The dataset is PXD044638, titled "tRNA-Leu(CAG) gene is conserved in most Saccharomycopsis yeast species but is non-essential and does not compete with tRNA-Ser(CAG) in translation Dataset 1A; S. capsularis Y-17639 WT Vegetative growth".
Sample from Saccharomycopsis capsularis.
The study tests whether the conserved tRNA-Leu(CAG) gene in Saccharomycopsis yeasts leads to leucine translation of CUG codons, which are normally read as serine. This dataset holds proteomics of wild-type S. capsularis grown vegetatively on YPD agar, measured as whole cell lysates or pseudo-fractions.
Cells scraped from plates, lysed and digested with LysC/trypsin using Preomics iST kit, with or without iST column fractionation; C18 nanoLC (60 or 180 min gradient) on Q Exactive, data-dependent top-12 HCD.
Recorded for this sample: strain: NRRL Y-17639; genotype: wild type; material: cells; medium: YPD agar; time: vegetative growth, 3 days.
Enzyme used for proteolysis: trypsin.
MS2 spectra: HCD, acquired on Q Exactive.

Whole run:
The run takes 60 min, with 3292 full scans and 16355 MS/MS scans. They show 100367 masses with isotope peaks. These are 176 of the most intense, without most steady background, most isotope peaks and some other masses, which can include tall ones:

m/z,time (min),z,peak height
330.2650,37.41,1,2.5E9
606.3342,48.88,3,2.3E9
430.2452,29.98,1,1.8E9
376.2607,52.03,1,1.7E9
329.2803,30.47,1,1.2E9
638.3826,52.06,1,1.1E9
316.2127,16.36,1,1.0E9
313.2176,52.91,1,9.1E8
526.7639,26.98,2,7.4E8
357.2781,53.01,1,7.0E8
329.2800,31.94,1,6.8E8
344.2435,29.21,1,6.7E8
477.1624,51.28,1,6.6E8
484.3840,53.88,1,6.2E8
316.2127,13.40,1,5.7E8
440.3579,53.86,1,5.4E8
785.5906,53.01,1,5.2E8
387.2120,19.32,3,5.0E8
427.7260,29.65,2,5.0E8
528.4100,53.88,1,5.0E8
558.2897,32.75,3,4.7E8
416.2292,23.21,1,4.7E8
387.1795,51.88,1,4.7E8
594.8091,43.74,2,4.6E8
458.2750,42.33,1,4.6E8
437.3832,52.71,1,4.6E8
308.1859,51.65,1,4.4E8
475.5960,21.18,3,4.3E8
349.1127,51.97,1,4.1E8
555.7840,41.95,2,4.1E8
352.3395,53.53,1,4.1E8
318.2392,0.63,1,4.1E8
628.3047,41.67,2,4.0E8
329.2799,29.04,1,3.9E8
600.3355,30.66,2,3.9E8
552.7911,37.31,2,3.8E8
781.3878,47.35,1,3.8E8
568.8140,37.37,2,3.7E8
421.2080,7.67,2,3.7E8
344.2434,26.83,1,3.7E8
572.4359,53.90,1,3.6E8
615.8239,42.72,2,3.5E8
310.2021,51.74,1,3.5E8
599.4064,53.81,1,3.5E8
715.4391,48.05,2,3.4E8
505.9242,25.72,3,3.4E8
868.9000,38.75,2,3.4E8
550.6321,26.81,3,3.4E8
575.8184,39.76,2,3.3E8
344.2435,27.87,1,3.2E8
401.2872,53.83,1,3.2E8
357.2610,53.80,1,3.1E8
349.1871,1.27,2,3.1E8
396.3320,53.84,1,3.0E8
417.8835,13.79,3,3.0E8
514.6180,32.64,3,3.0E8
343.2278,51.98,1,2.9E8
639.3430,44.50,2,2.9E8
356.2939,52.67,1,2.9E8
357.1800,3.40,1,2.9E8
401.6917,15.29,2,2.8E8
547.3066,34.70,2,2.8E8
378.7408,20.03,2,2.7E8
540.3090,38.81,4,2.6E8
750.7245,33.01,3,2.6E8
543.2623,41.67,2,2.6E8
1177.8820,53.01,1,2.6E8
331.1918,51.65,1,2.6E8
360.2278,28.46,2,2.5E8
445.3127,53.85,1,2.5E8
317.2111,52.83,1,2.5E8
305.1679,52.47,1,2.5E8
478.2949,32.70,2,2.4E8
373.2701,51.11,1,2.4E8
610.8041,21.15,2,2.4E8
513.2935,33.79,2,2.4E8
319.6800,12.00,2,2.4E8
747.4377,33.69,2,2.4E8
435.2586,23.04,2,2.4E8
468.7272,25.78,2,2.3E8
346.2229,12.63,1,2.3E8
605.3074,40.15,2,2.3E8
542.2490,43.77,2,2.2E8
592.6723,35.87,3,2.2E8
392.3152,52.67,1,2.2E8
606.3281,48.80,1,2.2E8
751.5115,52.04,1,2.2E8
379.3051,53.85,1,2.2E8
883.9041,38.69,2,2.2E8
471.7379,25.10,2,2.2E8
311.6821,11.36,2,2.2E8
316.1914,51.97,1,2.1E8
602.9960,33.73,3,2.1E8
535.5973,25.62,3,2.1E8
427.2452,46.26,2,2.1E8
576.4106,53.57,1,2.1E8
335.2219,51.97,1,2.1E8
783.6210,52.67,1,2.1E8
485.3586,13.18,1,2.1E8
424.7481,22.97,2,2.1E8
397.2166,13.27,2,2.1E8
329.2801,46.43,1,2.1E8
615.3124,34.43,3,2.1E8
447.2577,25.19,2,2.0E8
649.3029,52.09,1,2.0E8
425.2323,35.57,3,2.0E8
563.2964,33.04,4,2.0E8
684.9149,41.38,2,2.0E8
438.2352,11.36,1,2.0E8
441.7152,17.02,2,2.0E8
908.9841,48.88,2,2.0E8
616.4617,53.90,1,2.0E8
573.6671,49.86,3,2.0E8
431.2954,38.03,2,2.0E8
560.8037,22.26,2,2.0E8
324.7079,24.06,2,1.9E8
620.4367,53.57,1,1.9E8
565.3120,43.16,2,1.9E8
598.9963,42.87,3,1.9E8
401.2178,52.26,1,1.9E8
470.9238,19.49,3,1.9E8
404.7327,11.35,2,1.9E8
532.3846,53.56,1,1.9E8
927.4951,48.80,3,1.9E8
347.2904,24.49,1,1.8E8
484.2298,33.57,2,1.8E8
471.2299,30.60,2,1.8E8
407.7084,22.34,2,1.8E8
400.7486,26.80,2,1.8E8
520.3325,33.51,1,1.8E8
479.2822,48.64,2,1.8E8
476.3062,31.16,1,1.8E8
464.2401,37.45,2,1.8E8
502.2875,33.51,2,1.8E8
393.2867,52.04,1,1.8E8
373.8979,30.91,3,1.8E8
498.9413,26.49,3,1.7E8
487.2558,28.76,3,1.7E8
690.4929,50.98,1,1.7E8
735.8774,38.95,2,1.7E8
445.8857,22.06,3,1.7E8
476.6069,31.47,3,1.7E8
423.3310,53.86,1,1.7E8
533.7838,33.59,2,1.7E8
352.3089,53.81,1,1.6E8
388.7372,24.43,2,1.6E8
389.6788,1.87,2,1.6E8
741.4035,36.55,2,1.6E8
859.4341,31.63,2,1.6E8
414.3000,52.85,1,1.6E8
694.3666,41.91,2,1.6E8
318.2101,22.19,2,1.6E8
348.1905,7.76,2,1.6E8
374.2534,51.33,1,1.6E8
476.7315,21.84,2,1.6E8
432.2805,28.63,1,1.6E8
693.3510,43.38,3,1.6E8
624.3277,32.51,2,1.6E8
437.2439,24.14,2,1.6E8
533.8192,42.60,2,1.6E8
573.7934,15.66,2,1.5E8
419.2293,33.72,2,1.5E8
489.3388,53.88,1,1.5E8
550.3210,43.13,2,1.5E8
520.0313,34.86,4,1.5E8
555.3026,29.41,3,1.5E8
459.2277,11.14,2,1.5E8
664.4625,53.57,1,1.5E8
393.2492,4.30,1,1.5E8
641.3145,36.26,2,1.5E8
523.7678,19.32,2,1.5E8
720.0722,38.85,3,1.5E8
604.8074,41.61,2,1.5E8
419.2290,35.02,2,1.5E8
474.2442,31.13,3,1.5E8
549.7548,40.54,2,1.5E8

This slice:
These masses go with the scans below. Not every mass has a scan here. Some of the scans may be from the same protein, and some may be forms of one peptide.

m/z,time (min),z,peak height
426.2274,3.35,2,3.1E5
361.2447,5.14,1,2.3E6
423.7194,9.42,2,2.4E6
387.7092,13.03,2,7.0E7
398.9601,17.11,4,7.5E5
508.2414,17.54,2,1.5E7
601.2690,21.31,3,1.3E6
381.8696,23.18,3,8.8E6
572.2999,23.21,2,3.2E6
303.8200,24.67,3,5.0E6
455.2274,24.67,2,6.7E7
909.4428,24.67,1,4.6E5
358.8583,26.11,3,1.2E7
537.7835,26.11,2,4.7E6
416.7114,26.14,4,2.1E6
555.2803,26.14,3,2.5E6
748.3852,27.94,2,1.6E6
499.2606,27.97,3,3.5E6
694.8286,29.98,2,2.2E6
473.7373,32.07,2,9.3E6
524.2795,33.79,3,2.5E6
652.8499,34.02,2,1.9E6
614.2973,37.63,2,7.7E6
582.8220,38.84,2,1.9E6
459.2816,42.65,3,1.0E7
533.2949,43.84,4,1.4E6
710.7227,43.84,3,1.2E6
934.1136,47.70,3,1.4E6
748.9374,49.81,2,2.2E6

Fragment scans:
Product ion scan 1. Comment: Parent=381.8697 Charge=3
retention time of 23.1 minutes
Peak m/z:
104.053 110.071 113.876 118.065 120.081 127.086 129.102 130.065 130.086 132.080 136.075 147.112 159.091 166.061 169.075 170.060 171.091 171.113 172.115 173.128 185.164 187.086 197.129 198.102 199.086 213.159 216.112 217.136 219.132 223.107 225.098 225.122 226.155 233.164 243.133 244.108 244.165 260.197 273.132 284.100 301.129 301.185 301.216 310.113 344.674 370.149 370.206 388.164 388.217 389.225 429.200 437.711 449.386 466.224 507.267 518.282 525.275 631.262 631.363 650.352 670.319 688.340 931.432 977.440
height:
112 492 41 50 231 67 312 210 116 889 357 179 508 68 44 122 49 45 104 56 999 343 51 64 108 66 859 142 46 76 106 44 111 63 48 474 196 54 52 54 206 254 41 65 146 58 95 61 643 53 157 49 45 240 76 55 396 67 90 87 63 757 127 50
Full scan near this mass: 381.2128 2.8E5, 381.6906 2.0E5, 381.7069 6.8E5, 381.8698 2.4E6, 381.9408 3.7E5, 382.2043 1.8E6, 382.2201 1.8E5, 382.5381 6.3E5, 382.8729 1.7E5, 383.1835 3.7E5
Interpretation: VIGWYHSGPK
Estimated confidence: confident, 99%
From: Proteasome regulatory particle lid subunit (DASC09_044240, A0AAV5QQV5, Saccharomycopsis crataegensis)
Peak identities: 185.16 = a2; 216.11 = int GW-CO; 688.34 = y6; 388.22 = y4; 159.09 = W immonium; 110.07 = H immonium; 244.11 = int GW; 525.28 = y5; 136.08 = Y immonium; 129.10 = y1-H2O; 301.19 = y3; 466.22 = y8 2+; 301.13 = int YH; 244.17 = y2; 147.11 = y1; 429.20 = y7-NH3 2+; 344.67 = y6 2+; 931.43 = y8; 130.09 = y1-NH3; 226.16 = y2-H2O; 225.10 = int HS; 370.21 = y4-H2O; 507.27 = y5-H2O; 213.16 = b2; 670.32 = y6-H2O; 273.13 = int YH-CO; 437.71 = y7 2+; 171.11 = int IG

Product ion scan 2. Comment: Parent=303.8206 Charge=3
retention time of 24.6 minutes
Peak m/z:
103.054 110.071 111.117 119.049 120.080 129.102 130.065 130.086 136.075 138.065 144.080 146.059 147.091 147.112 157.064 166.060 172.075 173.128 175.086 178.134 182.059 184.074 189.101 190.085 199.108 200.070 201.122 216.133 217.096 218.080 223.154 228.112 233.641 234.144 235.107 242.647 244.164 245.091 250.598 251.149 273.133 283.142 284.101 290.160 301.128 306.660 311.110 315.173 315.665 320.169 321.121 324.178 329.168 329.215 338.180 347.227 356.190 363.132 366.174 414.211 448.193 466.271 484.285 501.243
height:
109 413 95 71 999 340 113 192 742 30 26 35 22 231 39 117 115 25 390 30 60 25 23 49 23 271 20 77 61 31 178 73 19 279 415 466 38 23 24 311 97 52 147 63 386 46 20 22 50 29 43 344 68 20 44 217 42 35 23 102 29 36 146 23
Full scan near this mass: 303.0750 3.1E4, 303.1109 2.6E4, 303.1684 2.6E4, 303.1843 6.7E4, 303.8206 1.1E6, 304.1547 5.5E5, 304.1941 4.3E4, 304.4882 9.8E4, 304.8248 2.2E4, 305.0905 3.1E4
Interpretation: DFYHLSK
Estimated confidence: confident, 99%
From: Mitochondrial outer membrane protein porin (DASC09_016670, A0AAV5QIA2, Saccharomycopsis crataegensis)
Peak identities: 120.08 = F immonium; 136.08 = Y immonium; 242.65 = y4 2+; 235.11 = a2; 110.07 = H immonium; 301.13 = int YH; 324.18 = y5 2+; 129.10 = y1-H2O; 251.15 = int HL; 234.14 = y2; 147.11 = y1; 347.23 = y3; 130.09 = y1-NH3; 223.15 = int HL-CO; 484.29 = y4; 414.21 = int YHL; 273.13 = int YH-CO; 216.13 = y2-H2O; 315.67 = y5-NH3 2+; 338.18 = int HLS; 466.27 = y4-H2O; 320.17 = int HLS-H2O; 448.19 = int FYH; 173.13 = int LS-CO; 245.09 = b2-H2O; 501.24 = int YHLS; 315.17 = y5-H2O 2+; 201.12 = int LS; 329.22 = y3-H2O; 233.64 = y4-H2O 2+

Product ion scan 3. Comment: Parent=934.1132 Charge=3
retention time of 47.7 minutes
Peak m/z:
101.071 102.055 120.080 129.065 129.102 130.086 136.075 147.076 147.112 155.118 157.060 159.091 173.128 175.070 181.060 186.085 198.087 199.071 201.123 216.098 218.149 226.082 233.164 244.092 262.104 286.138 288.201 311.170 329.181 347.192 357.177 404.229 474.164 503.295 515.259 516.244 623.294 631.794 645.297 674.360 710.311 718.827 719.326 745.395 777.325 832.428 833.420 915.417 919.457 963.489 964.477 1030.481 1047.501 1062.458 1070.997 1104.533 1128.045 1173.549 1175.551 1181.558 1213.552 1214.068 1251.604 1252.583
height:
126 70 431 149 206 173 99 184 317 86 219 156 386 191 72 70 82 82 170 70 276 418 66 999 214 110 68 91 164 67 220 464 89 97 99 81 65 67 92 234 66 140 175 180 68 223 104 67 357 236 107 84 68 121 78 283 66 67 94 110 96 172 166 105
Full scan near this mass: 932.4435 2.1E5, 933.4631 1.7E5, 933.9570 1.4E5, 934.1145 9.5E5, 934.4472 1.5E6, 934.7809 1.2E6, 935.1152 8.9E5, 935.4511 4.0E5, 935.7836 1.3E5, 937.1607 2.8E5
Interpretation: SSSIGDLFRPDNM(ox)IFGQSSAGNVWAK
Estimated confidence: confident, 99%
From: Tubulin beta chain (Q9HGV8, Saccharomycopsis capsularis)
Peak identities: 244.09 = b3-H2O; 404.23 = y3; 120.08 = F immonium; 919.46 = y9; 147.11 = y1; 1104.53 = y11; 218.15 = y2; 963.49 = b9; 674.36 = y6; 832.43 = y8; 357.18 = b4-H2O; 157.06 = b2-H2O; 262.10 = b3; 129.10 = y1-H2O; 175.07 = b2; 147.08 = a2; 745.40 = y7; 719.33 = b13 2+ M+1; 130.09 = y1-NH3; 201.12 = y2-NH3; 1251.60 = y12; 159.09 = W immonium; 129.07 = int AG; 718.83 = b13 2+; 101.07 = Q immonium; 286.14 = int IGD; 515.26 = y10-H2O 2+; 503.30 = y4; 1175.55 = b11; 645.30 = b12 2+; 474.16 = int PDNM(ox); 1030.48 = y10-NH3; 198.09 = int QS-H2O; 1071.00 = y19 2+; 216.10 = int QS; 186.09 = int GQ; 1047.50 = y10; 710.31 = b13-NH3 2+

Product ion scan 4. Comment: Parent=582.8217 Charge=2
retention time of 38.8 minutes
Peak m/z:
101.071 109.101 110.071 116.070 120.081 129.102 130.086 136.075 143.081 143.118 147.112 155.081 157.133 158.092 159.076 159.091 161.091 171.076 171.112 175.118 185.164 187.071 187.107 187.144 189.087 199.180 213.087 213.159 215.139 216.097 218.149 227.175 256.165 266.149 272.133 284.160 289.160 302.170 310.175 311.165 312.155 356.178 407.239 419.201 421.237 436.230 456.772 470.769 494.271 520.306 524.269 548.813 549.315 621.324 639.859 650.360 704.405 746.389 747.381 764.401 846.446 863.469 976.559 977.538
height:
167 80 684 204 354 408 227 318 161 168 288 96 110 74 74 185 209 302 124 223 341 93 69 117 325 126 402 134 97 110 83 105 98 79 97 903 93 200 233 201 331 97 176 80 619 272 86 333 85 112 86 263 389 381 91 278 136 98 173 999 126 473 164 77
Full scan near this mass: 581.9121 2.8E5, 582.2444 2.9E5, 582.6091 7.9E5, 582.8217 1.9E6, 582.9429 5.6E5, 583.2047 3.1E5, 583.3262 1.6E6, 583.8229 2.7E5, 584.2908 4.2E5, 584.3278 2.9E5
Interpretation: STLVNTLFNR
Estimated confidence: confident, 99%
From: Septin (DASC09_051710, A0AAV5QTF7, Saccharomycopsis crataegensis)
Peak identities: 764.40 = y6; 284.16 = b3-H2O; 863.47 = y7; 549.32 = y4; 120.08 = F immonium; 185.16 = int LV-CO; 189.09 = b2; 171.08 = b2-H2O; 650.36 = y5; 436.23 = y3; 175.12 = y1; 161.09 = a2; 302.17 = b3; 747.38 = y6-NH3; 976.56 = y8; 213.16 = int LV; 846.45 = y7-NH3; 187.14 = int TL-CO; 216.10 = int NT; 746.39 = y6-H2O; 215.14 = int TL; 272.13 = y2-NH3; 289.16 = y2; 419.20 = y3-NH3; 158.09 = y1-NH3

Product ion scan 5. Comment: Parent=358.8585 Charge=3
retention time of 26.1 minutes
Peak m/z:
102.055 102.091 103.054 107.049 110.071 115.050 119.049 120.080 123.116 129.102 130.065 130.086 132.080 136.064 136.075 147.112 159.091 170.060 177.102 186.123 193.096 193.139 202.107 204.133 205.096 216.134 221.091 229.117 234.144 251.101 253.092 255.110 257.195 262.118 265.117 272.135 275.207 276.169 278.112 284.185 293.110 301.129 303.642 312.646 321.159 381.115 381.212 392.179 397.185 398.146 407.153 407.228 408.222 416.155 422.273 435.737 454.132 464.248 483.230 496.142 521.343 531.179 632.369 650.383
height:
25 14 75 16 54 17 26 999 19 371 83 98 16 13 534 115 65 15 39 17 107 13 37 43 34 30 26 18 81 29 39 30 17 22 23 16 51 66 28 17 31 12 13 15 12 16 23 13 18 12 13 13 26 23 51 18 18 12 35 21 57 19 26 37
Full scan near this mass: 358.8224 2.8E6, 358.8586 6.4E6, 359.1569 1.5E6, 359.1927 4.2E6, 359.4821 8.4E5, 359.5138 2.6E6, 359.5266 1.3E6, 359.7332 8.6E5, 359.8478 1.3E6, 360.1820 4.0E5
Interpretation: FGGYEVFKK
Estimated confidence: confident, 99%
From: Mir1 protein (DASC09_008540, A0AAV5QFU0, Saccharomycopsis crataegensis)
Peak identities: 120.08 = F immonium; 136.08 = Y immonium; 129.10 = y1-H2O; 147.11 = y1; 193.10 = int GY-CO; 130.09 = y1-NH3; 276.17 = int FK; 521.34 = y4; 422.27 = y3; 275.21 = y2; 177.10 = a2; 650.38 = y5; 205.10 = b2; 293.11 = int YE; 278.11 = int GGY; 632.37 = y5-H2O; 221.09 = int GY; 102.06 = E immonium; 265.12 = int YE-CO; 262.12 = b3; 229.12 = int EV; 435.74 = y7 2+; 257.20 = y2-H2O; 115.05 = int GG; 407.23 = y6 2+; 407.15 = int GGYE; 392.18 = int YEV; 464.25 = y8 2+

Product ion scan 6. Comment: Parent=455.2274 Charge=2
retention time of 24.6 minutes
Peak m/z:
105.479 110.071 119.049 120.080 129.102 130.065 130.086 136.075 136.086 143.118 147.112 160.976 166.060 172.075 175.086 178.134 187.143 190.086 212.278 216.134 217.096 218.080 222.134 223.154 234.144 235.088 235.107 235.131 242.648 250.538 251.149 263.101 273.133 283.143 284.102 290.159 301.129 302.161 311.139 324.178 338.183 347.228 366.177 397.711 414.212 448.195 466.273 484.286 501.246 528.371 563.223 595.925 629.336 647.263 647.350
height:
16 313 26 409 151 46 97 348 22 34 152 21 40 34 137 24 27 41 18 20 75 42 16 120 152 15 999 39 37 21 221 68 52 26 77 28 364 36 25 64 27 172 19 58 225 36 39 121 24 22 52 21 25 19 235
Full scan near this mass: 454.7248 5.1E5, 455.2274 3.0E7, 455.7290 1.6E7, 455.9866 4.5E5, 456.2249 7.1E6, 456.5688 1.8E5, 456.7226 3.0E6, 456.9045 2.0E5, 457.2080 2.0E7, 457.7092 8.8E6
The same neutral mass as scan 2, at another charge and at about the same time. Recurring here: that scan's y1, y2, y3, y4, y4 2+ and y5 2+.
Interpretation: DFYHLSK
Estimated confidence: confident, 99%
From: Mitochondrial outer membrane protein porin (DASC09_016670, A0AAV5QIA2, Saccharomycopsis crataegensis)
Peak identities: 235.11 = a2; 120.08 = F immonium; 301.13 = int YH; 136.08 = Y immonium; 110.07 = H immonium; 647.35 = y5; 414.21 = int YHL; 251.15 = int HL; 347.23 = y3; 234.14 = y2; 147.11 = y1; 129.10 = y1-H2O; 484.29 = y4; 223.15 = int HL-CO; 130.09 = y1-NH3; 263.10 = b2; 324.18 = y5 2+; 397.71 = y6 2+; 273.13 = int YH-CO; 563.22 = b4; 466.27 = y4-H2O; 242.65 = y4 2+; 448.20 = int FYH; 338.18 = int HLS; 283.14 = int FY-CO; 629.34 = y5-H2O; 311.14 = int FY; 501.25 = int YHLS; 216.13 = y2-H2O

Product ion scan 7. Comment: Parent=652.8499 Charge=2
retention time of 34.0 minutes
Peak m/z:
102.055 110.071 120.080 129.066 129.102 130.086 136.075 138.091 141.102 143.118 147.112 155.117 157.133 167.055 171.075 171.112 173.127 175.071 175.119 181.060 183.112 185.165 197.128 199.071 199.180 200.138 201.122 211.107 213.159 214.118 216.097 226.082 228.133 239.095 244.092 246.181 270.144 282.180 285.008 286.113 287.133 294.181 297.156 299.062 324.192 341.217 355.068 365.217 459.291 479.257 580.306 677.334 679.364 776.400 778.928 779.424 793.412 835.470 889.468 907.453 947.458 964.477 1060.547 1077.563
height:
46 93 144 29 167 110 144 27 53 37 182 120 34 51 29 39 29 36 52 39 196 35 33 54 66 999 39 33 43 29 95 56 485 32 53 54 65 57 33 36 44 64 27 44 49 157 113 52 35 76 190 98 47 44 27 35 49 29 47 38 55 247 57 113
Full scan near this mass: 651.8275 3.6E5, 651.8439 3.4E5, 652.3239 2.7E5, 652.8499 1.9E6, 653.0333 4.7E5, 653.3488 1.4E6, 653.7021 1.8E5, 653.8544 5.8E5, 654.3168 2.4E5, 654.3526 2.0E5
Interpretation: NLIGNNVTNAFK
Estimated confidence: confident, 99%
From: Velvet domain-containing protein (DASC09_046630, A0AAV5QQY9, Saccharomycopsis crataegensis)
Peak identities: 200.14 = a2; 228.13 = b2; 964.48 = y9; 183.11 = int VT-H2O; 580.31 = y5; 147.11 = y1; 129.10 = y1-H2O; 341.22 = b3; 120.08 = F immonium; 1077.56 = y10; 130.09 = y1-NH3; 216.10 = int TN; 479.26 = y4; 294.18 = y2; 1060.55 = y10-NH3; 947.46 = y9-NH3; 365.22 = y3; 324.19 = b3-NH3; 793.41 = y7; 679.36 = y6; 287.13 = int TNA; 171.11 = int IG; 201.12 = int VT; 907.45 = y8; 143.12 = int IG-CO; 286.11 = int GNN; 211.11 = b2-NH3; 173.13 = int VT-CO; 214.12 = int NV

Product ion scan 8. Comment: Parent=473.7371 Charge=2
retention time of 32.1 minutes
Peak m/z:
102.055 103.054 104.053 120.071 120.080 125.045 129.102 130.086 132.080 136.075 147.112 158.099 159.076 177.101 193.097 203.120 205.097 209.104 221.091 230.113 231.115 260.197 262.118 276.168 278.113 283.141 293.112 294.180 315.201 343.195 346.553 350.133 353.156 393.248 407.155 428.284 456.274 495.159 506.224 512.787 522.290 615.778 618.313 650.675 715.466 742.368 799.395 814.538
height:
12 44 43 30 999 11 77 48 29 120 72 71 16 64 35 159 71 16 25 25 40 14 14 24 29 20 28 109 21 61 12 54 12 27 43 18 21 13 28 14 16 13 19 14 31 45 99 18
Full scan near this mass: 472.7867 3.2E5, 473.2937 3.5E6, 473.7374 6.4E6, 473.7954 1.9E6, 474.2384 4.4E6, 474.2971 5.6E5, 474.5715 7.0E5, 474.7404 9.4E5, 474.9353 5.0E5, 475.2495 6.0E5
Relative to scan 5, the neutral mass is about 128.09 Da lighter. The peaks in common include scan 5's b2, b3 and y1. Moved by the same mass: scan 5's y3 to 294.18 (y2 here), y4 to 393.25 (y3 here), y5 to 522.29 (y4 here).
Interpretation: FGGYEVFK
Estimated confidence: confident, 99%
From: Mir1 protein (DASC09_008540, A0AAV5QFU0, Saccharomycopsis crataegensis)
Peak identities: 120.08 = F immonium; 136.08 = Y immonium; 294.18 = y2; 799.40 = y7; 129.10 = y1-H2O; 147.11 = y1; 205.10 = b2; 177.10 = a2; 350.13 = int GYE; 130.09 = y1-NH3; 742.37 = y6; 407.16 = int GGYE; 193.10 = int GY-CO; 278.11 = int GGY; 293.11 = int YE; 393.25 = y3; 221.09 = int GY; 276.17 = y2-H2O; 522.29 = y4; 262.12 = b3; 102.06 = E immonium

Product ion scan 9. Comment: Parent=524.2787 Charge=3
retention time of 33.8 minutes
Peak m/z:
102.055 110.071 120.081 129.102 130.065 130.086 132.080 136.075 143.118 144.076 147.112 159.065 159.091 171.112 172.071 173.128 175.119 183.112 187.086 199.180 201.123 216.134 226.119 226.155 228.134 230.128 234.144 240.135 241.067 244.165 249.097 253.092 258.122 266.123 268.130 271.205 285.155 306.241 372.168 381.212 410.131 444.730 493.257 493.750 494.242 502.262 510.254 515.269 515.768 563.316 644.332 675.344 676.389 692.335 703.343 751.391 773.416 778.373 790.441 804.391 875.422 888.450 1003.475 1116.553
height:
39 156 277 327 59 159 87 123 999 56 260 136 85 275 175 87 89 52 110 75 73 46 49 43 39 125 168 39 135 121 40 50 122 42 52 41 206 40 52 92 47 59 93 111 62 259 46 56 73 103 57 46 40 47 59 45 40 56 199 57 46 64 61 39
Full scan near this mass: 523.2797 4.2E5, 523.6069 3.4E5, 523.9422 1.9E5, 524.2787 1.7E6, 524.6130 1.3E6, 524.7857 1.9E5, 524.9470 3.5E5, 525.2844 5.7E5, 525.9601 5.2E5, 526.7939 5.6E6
Interpretation: AVNGLLDHQIEFSK
Estimated confidence: confident, 99%
From: Amphiphysin (DASC09_021270, A0AAV5QJL5, Saccharomycopsis crataegensis)
Peak identities: 143.12 = a2; 129.10 = y1-H2O; 120.08 = F immonium; 171.11 = b2; 147.11 = y1; 285.16 = b3; 172.07 = int NG; 234.14 = y2; 130.09 = y1-NH3; 110.07 = H immonium; 381.21 = y3; 888.45 = y7; 1003.48 = y8; 444.73 = y7 2+; 144.08 = int NG-CO; 268.13 = b3-NH3; 253.09 = int DH; 216.13 = y2-H2O; 510.25 = y4; 751.39 = y6; 266.12 = int HQ; 102.06 = E immonium; 1116.55 = y9

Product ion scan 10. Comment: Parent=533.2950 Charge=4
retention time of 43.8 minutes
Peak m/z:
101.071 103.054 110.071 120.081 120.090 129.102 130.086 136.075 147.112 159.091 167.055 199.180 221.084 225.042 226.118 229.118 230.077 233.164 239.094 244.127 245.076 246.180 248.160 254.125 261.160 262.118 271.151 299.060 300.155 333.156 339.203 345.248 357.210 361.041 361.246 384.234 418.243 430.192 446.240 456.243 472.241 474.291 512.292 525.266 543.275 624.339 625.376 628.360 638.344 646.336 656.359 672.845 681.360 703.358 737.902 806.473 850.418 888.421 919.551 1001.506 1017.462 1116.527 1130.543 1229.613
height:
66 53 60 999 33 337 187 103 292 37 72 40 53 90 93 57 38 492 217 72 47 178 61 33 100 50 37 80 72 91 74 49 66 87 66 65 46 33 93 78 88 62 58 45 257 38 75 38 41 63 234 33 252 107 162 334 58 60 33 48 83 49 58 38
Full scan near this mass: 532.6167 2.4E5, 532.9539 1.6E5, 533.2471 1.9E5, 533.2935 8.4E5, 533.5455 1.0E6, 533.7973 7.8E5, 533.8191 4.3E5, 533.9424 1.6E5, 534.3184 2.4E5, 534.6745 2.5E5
Interpretation: DKLDALINRIQFGGDEVVK
Estimated confidence: confident, 99%
From: Malate dehydrogenase (DASC09_047050, A0AAV5QS28, Saccharomycopsis crataegensis)
Peak identities: 120.08 = F immonium; 129.10 = y1-H2O; 147.11 = y1; 543.28 = b5; 681.36 = y12 2+; 656.36 = b6; 130.09 = y1-NH3; 246.18 = y2; 737.90 = y13 2+; 703.36 = y7; 226.12 = b2-H2O; 446.24 = int IQFG; 333.16 = int QFG; 472.24 = b4; 339.20 = b3-H2O; 300.16 = int LDA; 244.13 = b2; 357.21 = b3; 101.07 = Q immonium; 384.23 = int INR; 646.34 = y6; 474.29 = y4; 512.29 = int NRIQ; 229.12 = int LD; 262.12 = int FGG; 345.25 = y3; 245.08 = int DE; 525.27 = b5-H2O; 638.34 = b6-H2O; 230.08 = int GGD; 624.34 = y11 2+; 628.36 = a6; 271.15 = int NR; 672.85 = y12-NH3 2+

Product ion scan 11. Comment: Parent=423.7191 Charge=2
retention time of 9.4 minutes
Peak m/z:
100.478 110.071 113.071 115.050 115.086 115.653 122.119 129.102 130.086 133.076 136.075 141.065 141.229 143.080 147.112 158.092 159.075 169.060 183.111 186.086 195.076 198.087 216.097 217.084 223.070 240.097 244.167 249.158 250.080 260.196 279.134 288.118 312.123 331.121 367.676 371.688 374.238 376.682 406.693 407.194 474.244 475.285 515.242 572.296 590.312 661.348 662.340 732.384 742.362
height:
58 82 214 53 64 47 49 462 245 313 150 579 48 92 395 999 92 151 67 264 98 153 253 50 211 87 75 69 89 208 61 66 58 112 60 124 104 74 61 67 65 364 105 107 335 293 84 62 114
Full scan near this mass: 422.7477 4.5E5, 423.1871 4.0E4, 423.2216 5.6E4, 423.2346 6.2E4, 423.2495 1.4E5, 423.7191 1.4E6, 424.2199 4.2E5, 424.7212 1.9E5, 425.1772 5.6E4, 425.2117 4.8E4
Interpretation: NAAESNLK
Estimated confidence: confident, 99%
From: Aldehyde dehydrogenase 5, mitochondrial (DASC09_041190, A0AAV5QQU9, Saccharomycopsis crataegensis)
Peak identities: 158.09 = a2; 129.10 = y1-H2O; 147.11 = y1; 590.31 = y5; 661.35 = y6; 186.09 = b2; 130.09 = y1-NH3; 260.20 = y2; 169.06 = b2-NH3; 331.12 = int ESN; 572.30 = y5-H2O; 374.24 = y3; 143.08 = int AA; 240.10 = b3-NH3; 288.12 = int AES; 115.09 = int AA-CO; 732.38 = y7

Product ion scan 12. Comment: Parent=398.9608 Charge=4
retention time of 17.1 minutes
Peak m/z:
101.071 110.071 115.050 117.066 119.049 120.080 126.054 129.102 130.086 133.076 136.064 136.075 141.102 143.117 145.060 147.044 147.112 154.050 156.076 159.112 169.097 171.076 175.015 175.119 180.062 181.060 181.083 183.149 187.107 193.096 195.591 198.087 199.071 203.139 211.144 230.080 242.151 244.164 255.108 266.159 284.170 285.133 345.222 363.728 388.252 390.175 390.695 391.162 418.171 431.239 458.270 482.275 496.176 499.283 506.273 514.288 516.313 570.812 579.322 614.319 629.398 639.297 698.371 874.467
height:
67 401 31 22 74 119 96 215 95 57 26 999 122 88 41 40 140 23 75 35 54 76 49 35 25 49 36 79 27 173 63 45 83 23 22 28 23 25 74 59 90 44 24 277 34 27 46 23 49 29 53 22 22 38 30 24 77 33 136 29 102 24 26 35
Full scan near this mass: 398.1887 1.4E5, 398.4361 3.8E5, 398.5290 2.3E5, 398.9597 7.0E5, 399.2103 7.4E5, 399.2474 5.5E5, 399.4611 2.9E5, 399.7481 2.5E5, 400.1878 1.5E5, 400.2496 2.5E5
Interpretation: QSGYGGQTK(me)QIFHK
Estimated confidence: doubtful, 35%
From: Ribosomal 60S subunit protein L42B (DASC09_056540, A0AAV5QVU4, Saccharomycopsis crataegensis), if the peptide is right
Peak identities: 136.08 = Y immonium; 110.07 = H immonium; 129.10 = y1-H2O; 147.11 = y1; 579.32 = y10 2+; 120.08 = F immonium; 130.09 = y1-NH3; 284.17 = y2; 199.07 = b2-NH3; 255.11 = b3-H2O; 101.07 = a1; 266.16 = y2-H2O; 458.27 = y7 2+; 418.17 = b4-H2O; 198.09 = b2-H2O; 285.13 = int FH; 145.06 = int SG; 570.81 = y10-NH3 2+; 115.05 = int GG; 431.24 = y3; 244.16 = int TK(me); 242.15 = int QI; 117.07 = int SG-CO

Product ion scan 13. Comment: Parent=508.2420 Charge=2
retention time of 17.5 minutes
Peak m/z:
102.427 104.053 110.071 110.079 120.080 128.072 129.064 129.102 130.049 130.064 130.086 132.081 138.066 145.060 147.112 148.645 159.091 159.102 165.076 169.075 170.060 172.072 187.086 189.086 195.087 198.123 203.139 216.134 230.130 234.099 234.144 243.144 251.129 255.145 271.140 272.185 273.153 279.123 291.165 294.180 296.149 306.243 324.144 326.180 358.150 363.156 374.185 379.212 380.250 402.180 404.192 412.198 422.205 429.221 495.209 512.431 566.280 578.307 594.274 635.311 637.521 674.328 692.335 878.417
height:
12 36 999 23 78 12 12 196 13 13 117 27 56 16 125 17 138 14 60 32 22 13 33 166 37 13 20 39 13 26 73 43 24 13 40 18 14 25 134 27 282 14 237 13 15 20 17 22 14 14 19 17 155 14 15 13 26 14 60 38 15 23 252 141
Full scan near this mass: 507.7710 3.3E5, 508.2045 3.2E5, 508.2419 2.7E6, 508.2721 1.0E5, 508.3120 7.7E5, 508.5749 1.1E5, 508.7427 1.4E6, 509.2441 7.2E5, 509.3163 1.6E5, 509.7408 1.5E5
Interpretation: HWGGGVM(ox)GAK
Estimated confidence: confident, 99%
From: 60S ribosomal protein L8 (DASC09_023730, A0AAV5QJU0, Saccharomycopsis crataegensis)
Peak identities: 110.07 = H immonium; 296.15 = a2; 692.34 = y8; 324.14 = b2; 129.10 = y1-H2O; 422.21 = y4; 878.42 = y9; 159.09 = W immonium; 147.11 = y1; 130.09 = y1-NH3; 594.27 = b6; 271.14 = int GGGV; 635.31 = y7; 104.05 = M immonium; 566.28 = a6; 363.16 = b3-H2O; 404.19 = y4-H2O; 358.15 = int WGGG; 495.21 = b5; 172.07 = int GGG; 129.06 = int GA

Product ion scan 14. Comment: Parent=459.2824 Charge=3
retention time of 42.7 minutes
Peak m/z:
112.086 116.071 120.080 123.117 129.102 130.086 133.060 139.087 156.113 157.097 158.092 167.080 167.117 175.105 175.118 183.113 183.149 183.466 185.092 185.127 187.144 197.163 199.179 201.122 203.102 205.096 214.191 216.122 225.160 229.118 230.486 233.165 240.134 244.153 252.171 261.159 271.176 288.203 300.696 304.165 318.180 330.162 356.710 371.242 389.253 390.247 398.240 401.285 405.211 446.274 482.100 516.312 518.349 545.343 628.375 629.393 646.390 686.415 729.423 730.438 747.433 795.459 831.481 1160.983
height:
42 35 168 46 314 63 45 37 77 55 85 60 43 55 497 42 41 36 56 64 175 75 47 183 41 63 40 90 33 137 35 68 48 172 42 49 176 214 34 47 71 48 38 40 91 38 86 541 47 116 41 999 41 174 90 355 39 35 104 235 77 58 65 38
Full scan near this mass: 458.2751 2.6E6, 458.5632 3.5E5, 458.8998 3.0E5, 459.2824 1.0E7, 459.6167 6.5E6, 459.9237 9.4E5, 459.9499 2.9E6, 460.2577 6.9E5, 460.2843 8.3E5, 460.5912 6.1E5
Interpretation: KLFGVTTLDILR
Estimated confidence: confident, 99%
From: Malate dehydrogenase (DASC09_047050, A0AAV5QS28, Saccharomycopsis crataegensis)
Peak identities: 516.31 = y4; 401.29 = y3; 175.12 = y1; 629.39 = y5; 129.10 = int GV-CO; 730.44 = y6; 288.20 = y2; 201.12 = int VT; 271.18 = y2-NH3; 545.34 = b5; 120.08 = F immonium; 229.12 = int LD; 446.27 = b4; 729.42 = b7-H2O; 389.25 = b3; 628.38 = b6-H2O; 158.09 = y1-NH3; 747.43 = b7; 318.18 = int LFG; 233.17 = int LF-CO; 205.10 = int FG; 185.09 = int TT-H2O; 175.11 = int TT-CO; 157.10 = int GV; 261.16 = int LF; 330.16 = int TLD; 405.21 = int FGVT; 304.17 = int FGV; 183.11 = int VT-H2O; 112.09 = R-NH3 immonium; 203.10 = int TT; 371.24 = b3-H2O; 214.19 = a2; 646.39 = b6; 225.16 = b2-NH3

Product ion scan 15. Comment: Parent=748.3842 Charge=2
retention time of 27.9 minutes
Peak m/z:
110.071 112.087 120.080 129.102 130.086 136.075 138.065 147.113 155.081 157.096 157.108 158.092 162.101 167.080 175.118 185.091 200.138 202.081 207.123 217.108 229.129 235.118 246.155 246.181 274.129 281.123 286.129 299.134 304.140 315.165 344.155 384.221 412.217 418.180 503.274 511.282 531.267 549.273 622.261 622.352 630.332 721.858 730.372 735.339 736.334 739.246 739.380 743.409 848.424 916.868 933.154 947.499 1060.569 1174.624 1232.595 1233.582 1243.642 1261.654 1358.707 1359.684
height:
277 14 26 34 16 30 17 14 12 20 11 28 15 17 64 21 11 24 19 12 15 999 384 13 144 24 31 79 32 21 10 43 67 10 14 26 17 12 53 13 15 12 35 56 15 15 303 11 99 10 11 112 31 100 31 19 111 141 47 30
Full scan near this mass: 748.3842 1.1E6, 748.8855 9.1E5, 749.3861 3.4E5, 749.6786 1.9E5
Interpretation: HPSNIVLLTC(cam)DAR
Estimated confidence: confident, 99%
From: Phosphoenolpyruvate carboxykinase (ATP) (DASC09_025290, A0AAV5QL92, Saccharomycopsis crataegensis)
Peak identities: 235.12 = b2; 246.16 = y2; 739.38 = prec-H2O 2+; 110.07 = H immonium; 1261.65 = y11; 947.50 = y8; 1243.64 = y11-H2O; 1174.62 = y10; 848.42 = y7; 299.13 = int PSN; 412.22 = int PSNI; 175.12 = y1; 735.34 = y6; 622.26 = y5; 1358.71 = y12; 304.14 = b3-H2O; 1060.57 = y9; 1232.60 = b11-H2O; 158.09 = y1-NH3; 202.08 = int SN; 281.12 = int PSN-H2O; 185.09 = int PS; 315.17 = int SNI; 157.10 = int PS-CO; 207.12 = a2; 1233.58 = b11-NH3; 167.08 = int PS-H2O; 531.27 = b5-H2O; 229.13 = y2-NH3; 630.33 = b6-H2O; 112.09 = R-NH3 immonium; 217.11 = b2-H2O; 549.27 = b5; 157.11 = y1-H2O; 743.41 = b7-H2O; 344.16 = y3-NH3; 418.18 = b4-H2O

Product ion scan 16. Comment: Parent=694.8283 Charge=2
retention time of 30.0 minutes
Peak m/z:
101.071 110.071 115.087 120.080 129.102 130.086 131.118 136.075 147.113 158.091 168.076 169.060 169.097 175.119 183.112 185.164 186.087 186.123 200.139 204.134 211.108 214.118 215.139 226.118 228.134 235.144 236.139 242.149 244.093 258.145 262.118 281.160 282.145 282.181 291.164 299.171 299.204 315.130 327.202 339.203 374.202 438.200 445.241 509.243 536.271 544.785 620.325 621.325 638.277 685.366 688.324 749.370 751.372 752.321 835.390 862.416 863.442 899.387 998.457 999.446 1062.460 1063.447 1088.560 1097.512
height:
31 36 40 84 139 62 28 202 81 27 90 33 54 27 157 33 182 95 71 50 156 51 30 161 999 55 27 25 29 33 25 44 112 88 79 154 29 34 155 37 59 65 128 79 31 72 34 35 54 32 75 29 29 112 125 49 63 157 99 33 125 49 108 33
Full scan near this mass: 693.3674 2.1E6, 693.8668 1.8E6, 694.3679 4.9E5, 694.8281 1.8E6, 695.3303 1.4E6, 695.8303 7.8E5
Interpretation: LNVYFNEAM(ox)SGK
Estimated confidence: confident, 99%
From: Tubulin beta chain (Q9HGV8, Saccharomycopsis capsularis)
Peak identities: 228.13 = b2; 136.08 = Y immonium; 899.39 = y8; 211.11 = b2-NH3; 327.20 = b3; 129.10 = y1-H2O; 445.24 = y5-CH4SO; 835.39 = y8-CH4SO; 1062.46 = y9; 752.32 = y7; 998.46 = y9-CH4SO; 186.12 = y2-H2O; 120.08 = F immonium; 147.11 = y1; 291.16 = y3; 509.24 = y5; 688.32 = y7-CH4SO; 200.14 = a2; 438.20 = y4; 130.09 = y1-NH3; 374.20 = y4-CH4SO; 638.28 = y6; 214.12 = int NV; 204.13 = y2; 862.42 = b7-H2O; 315.13 = int NEA; 299.20 = a3; 751.37 = b6; 244.09 = int NE; 262.12 = int FN

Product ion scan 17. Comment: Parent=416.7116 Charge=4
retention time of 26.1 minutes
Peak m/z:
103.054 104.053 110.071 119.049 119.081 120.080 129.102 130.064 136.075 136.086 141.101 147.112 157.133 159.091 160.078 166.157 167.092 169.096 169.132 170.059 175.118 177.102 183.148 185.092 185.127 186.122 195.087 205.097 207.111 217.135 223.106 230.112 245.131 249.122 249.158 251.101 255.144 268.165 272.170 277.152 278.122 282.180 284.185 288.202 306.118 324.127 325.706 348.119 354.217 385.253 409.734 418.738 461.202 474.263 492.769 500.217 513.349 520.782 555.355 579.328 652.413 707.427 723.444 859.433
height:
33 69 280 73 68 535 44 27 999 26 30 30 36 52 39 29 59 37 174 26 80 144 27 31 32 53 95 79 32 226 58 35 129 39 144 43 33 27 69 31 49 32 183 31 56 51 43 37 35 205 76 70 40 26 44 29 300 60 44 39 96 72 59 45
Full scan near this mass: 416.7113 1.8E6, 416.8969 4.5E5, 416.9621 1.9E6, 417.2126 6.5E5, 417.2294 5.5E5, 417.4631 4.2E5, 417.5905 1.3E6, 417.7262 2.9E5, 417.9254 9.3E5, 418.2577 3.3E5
Interpretation: IMTDYGFEGHPLRK
Estimated confidence: confident, 99%
From: NADH:ubiquinone oxidoreductase 30kDa subunit domain-containing protein (DASC09_026890, A0AAV5QKX6, Saccharomycopsis crataegensis)
Peak identities: 136.08 = Y immonium; 120.08 = F immonium; 513.35 = y4; 110.07 = H immonium; 217.14 = a2; 177.10 = int GF-CO; 245.13 = b2; 195.09 = int GH; 205.10 = int GF; 409.73 = y7-H2O 2+; 707.43 = y6; 418.74 = y7 2+; 104.05 = M immonium; 520.78 = y9 2+; 167.09 = int GH-CO; 306.12 = int EGH-H2O; 324.13 = int EGH; 129.10 = y1-H2O; 325.71 = y5 2+; 461.20 = b4; 348.12 = int MTD; 354.22 = y6 2+; 147.11 = y1

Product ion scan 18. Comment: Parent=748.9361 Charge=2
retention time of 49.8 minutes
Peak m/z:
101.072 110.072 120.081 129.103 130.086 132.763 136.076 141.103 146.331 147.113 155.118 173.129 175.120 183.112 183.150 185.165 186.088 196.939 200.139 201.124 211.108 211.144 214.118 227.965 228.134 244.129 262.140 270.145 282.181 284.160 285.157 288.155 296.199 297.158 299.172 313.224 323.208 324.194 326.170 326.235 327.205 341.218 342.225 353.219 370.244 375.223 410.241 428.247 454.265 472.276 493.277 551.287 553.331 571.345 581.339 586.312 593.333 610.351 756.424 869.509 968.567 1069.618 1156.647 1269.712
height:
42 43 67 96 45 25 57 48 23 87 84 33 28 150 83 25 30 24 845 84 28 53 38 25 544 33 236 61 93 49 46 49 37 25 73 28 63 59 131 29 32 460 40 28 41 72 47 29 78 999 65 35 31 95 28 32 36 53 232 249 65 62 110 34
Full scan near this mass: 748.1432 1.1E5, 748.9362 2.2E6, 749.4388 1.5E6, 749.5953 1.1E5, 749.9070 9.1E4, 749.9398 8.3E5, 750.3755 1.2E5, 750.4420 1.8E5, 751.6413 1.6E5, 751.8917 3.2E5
Interpretation: NLLSTVIGQVPLDK
Estimated confidence: confident, 99%
From: Clathrin heavy chain (DASC09_028670, A0AAV5QLW8, Saccharomycopsis crataegensis)
Peak identities: 472.28 = y4; 200.14 = a2; 228.13 = b2; 341.22 = b3; 869.51 = y8; 262.14 = y2; 756.42 = y7; 183.11 = int LS-H2O; 326.17 = int PLD; 1156.65 = y11; 129.10 = y1-H2O; 571.35 = y5; 147.11 = y1; 201.12 = int LS; 183.15 = int PL-CO; 454.27 = y4-H2O; 299.17 = int IGQ; 375.22 = y3; 968.57 = y9; 323.21 = b3-H2O; 1069.62 = y10; 270.15 = int STV-H2O; 324.19 = b3-NH3; 211.14 = int PL; 610.35 = b6-H2O; 288.16 = int STV; 410.24 = b4-H2O; 285.16 = int GQV; 130.09 = y1-NH3; 101.07 = Q immonium; 244.13 = y2-H2O; 173.13 = int LS-CO; 553.33 = y5-H2O; 186.09 = int GQ; 428.25 = b4; 211.11 = b2-NH3; 313.22 = a3

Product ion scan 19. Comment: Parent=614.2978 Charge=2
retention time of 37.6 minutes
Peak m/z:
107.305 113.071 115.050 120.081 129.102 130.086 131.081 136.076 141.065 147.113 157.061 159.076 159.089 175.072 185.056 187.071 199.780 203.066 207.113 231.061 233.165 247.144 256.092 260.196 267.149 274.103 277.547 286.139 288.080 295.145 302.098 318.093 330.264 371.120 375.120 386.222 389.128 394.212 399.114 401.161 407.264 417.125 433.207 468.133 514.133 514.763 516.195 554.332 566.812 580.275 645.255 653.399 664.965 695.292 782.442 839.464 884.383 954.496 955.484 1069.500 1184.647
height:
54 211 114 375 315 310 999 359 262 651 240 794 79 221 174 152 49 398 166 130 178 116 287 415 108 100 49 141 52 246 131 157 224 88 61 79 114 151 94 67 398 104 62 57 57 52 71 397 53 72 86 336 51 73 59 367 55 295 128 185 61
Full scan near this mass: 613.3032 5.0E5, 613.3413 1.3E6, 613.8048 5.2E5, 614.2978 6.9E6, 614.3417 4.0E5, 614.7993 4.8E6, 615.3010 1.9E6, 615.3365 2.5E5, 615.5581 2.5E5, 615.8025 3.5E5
Interpretation: ASDDGEVFFLK
Estimated confidence: confident, 99%
From: 1,3-beta-glucanosyltransferase (DASC09_024420, A0AAV5QKG9, Saccharomycopsis crataegensis)
Peak identities: 131.08 = a2; 159.08 = b2; 147.11 = y1; 260.20 = y2; 203.07 = int SD; 407.26 = y3; 554.33 = y4; 120.08 = F immonium; 839.46 = y7; 653.40 = y5; 129.10 = y1-H2O; 130.09 = y1-NH3; 954.50 = y8; 256.09 = b3-H2O; 141.07 = b2-H2O; 295.15 = int FF; 175.07 = int SD-CO; 185.06 = int SD-H2O; 318.09 = int SDD; 187.07 = int GE; 394.21 = int VFF; 286.14 = int GEV; 302.10 = int DGE; 231.06 = int DD; 247.14 = int VF; 389.13 = b4; 267.15 = int FF-CO; 417.13 = int DDGE; 274.10 = b3; 371.12 = b4-H2O; 433.21 = int GEVF; 782.44 = y6; 288.08 = int DDG

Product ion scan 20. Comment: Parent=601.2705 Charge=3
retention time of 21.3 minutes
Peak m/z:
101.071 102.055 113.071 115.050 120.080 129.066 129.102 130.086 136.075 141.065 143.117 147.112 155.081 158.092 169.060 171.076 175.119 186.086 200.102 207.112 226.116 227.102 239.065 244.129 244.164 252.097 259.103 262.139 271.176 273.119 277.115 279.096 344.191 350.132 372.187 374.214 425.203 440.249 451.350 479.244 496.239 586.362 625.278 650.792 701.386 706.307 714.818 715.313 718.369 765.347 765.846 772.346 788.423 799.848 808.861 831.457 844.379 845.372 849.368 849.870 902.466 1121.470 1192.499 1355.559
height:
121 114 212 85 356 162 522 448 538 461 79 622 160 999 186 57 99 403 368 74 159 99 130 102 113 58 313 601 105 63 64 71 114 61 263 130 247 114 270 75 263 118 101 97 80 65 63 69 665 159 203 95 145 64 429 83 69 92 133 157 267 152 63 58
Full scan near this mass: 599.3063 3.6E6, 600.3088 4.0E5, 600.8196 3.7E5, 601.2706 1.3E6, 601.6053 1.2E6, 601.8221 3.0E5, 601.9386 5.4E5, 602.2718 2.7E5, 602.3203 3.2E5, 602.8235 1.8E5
Interpretation: NASTQERND(me)FEAYDK
Estimated confidence: doubtful, 35%
Close rivals: NASTQER(me)NDFEAYDK [doubtful, 30%]; NASTQE(me)RNDFEAYDK [doubtful, 25%]
Positional isomers that this scan does not fully resolve.
From: Phosphomannomutase (DASC09_009370, A0AAV5QFT5, Saccharomycopsis crataegensis)
Peak identities for the leading candidate: 158.09 = a2; 147.11 = y1; 262.14 = y2; 136.08 = Y immonium; 129.10 = y1-H2O; 130.09 = y1-NH3; 808.86 = y13 2+; 186.09 = b2; 120.08 = F immonium; 496.24 = y4; 425.20 = y3; 765.85 = y12 2+ M+1; 169.06 = b2-NH3; 765.35 = y12 2+; 101.07 = Q immonium; 102.06 = E immonium; 244.13 = y2-H2O; 625.28 = y5; 650.79 = y10 2+; 772.35 = y6; 279.10 = int YD; 844.38 = y14 2+; 715.31 = y11 2+ M+1; 706.31 = y11-NH3 2+; 277.12 = int D(me)F; 799.85 = y13-H2O 2+; 714.82 = y11 2+; 273.12 = b3; 350.13 = int AYD

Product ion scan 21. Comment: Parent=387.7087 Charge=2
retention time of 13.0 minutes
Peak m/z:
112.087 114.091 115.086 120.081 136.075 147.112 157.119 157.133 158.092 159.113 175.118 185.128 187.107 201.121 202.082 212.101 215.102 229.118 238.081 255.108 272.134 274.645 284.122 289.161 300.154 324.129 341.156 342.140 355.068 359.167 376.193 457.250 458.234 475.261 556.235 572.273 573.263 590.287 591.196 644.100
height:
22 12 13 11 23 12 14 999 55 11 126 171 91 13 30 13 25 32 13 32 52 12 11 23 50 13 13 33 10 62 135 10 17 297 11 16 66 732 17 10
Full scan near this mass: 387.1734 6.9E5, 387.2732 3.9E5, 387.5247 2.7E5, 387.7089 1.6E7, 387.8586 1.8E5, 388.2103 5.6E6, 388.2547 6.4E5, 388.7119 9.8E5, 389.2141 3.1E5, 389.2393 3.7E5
Interpretation: AIDVSNR
Estimated confidence: fairly confident, 95%
From: Aldehyde dehydrogenase 5, mitochondrial (DASC09_041190, A0AAV5QQU9, Saccharomycopsis crataegensis)
Peak identities: 157.13 = a2; 590.29 = y5; 475.26 = y4; 185.13 = b2; 376.19 = y3; 175.12 = y1; 187.11 = int VS; 573.26 = y5-NH3; 359.17 = y3-NH3; 158.09 = y1-NH3; 272.13 = y2-NH3; 300.15 = b3; 229.12 = int ID; 202.08 = int SN; 215.10 = int DV; 289.16 = y2; 112.09 = R-NH3 immonium; 458.23 = y4-NH3; 572.27 = y5-H2O; 201.12 = int ID-CO; 159.11 = int VS-CO; 457.25 = y4-H2O

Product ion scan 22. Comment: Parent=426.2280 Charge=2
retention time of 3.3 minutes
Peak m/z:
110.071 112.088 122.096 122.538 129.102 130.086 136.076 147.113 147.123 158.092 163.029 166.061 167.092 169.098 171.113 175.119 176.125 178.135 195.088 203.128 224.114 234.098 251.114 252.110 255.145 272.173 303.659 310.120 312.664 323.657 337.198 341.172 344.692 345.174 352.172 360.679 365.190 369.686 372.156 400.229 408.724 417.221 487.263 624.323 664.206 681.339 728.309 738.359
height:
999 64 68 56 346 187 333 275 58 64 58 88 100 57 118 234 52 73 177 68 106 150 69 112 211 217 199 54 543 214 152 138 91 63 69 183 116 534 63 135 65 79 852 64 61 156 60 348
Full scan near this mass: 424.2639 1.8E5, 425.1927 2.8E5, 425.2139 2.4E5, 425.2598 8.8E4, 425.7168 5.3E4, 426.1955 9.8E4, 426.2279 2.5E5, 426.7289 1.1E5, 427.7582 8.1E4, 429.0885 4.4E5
Interpretation: LGGHSQPR
Estimated confidence: confident, 99%
From: Cytochrome b5 heme-binding domain-containing protein (DASC09_027020, A0AAV5QLF2, Saccharomycopsis crataegensis)
Peak identities: 110.07 = H immonium; 487.26 = y4; 312.66 = y5 2+; 369.69 = y7 2+; 738.36 = y7; 175.12 = y1; 272.17 = y2; 255.15 = y2-NH3; 303.66 = y5-H2O 2+; 360.68 = y7-H2O 2+; 195.09 = int GH; 681.34 = y6; 337.20 = a4; 341.17 = y6 2+; 400.23 = y3; 171.11 = b2; 365.19 = b4; 252.11 = int GGH; 167.09 = int GH-CO; 417.22 = prec-H2O 2+; 158.09 = y1-NH3; 624.32 = y5; 112.09 = R-NH3 immonium; 176.13 = y1 M+1

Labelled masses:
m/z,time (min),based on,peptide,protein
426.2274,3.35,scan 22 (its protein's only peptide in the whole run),LGGHSQPR,Cytochrome b5 heme-binding domain-containing protein (A0AAV5QLF2) (rests on one peptide)
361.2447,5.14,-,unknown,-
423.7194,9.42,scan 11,NAAESNLK,"Aldehyde dehydrogenase 5, mitochondrial (A0AAV5QQU9)"
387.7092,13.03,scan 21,AIDVSNR,"Aldehyde dehydrogenase 5, mitochondrial (A0AAV5QQU9)"
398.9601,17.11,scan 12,QSGYGGQTK(me)QIFHK (only a guess),"Ribosomal 60S subunit protein L42B (A0AAV5QVU4), if the peptide is right"
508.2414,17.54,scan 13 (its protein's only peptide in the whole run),HWGGGVM(ox)GAK,60S ribosomal protein L8 (A0AAV5QJU0) (rests on one peptide)
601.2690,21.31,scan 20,NASTQERND(me)FEAYDK (site uncertain),Phosphomannomutase (A0AAV5QFT5)
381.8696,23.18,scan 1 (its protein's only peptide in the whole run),VIGWYHSGPK,Proteasome regulatory particle lid subunit (A0AAV5QQV5) (rests on one peptide)
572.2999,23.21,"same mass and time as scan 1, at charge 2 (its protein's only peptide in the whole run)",VIGWYHSGPK,Proteasome regulatory particle lid subunit (A0AAV5QQV5) (rests on one peptide)
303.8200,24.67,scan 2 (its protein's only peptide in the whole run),DFYHLSK,Mitochondrial outer membrane protein porin (A0AAV5QIA2) (rests on one peptide)
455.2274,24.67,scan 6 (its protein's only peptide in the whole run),DFYHLSK,Mitochondrial outer membrane protein porin (A0AAV5QIA2) (rests on one peptide)
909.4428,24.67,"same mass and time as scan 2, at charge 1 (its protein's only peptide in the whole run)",DFYHLSK,Mitochondrial outer membrane protein porin (A0AAV5QIA2) (rests on one peptide)
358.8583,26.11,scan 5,FGGYEVFKK,Mir1 protein (A0AAV5QFU0)
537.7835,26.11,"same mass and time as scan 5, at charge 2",FGGYEVFKK,Mir1 protein (A0AAV5QFU0)
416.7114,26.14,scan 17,IMTDYGFEGHPLRK,NADH:ubiquinone oxidoreductase 30kDa subunit domain-containing protein (A0AAV5QKX6)
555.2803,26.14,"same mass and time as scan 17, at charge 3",IMTDYGFEGHPLRK,NADH:ubiquinone oxidoreductase 30kDa subunit domain-containing protein (A0AAV5QKX6)
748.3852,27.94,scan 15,HPSNIVLLTC(cam)DAR,Phosphoenolpyruvate carboxykinase (ATP) (A0AAV5QL92)
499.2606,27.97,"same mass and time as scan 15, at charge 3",HPSNIVLLTC(cam)DAR,Phosphoenolpyruvate carboxykinase (ATP) (A0AAV5QL92)
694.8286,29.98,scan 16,LNVYFNEAM(ox)SGK,Tubulin beta chain (Q9HGV8)
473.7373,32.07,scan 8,FGGYEVFK,Mir1 protein (A0AAV5QFU0)
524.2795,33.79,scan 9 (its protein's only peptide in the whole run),AVNGLLDHQIEFSK,Amphiphysin (A0AAV5QJL5) (rests on one peptide)
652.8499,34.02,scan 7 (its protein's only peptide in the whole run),NLIGNNVTNAFK,Velvet domain-containing protein (A0AAV5QQY9) (rests on one peptide)
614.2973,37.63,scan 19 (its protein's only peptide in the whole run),ASDDGEVFFLK,"1,3-beta-glucanosyltransferase (A0AAV5QKG9) (rests on one peptide)"
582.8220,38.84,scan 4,STLVNTLFNR,Septin (A0AAV5QTF7)
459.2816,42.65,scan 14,KLFGVTTLDILR,Malate dehydrogenase (A0AAV5QS28)
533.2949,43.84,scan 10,DKLDALINRIQFGGDEVVK,Malate dehydrogenase (A0AAV5QS28)
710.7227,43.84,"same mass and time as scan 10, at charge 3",DKLDALINRIQFGGDEVVK,Malate dehydrogenase (A0AAV5QS28)
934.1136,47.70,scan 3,SSSIGDLFRPDNM(ox)IFGQSSAGNVWAK,Tubulin beta chain (Q9HGV8)
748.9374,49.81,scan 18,NLLSTVIGQVPLDK,Clathrin heavy chain (A0AAV5QLW8)

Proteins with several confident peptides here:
- Scans 3 and 16: 2 peptides of Tubulin beta chain (Q9HGV8, Saccharomycopsis capsularis). These scans cover residues 31-42 and 62-87 of its 350 residues.
- Scans 5 and 8: 2 peptides of Mir1 protein (DASC09_008540, A0AAV5QFU0, Saccharomycopsis crataegensis). These scans cover residues 88-96 of its 303 residues.
- Scans 10 and 14: 2 peptides of Malate dehydrogenase (DASC09_047050, A0AAV5QS28, Saccharomycopsis crataegensis). These scans cover residues 159-170 and 214-232 of its 335 residues.
- Scans 11 and 21: 2 peptides of Aldehyde dehydrogenase 5, mitochondrial (DASC09_041190, A0AAV5QQU9, Saccharomycopsis crataegensis). These scans cover residues 255-262 and 438-444 of its 499 residues.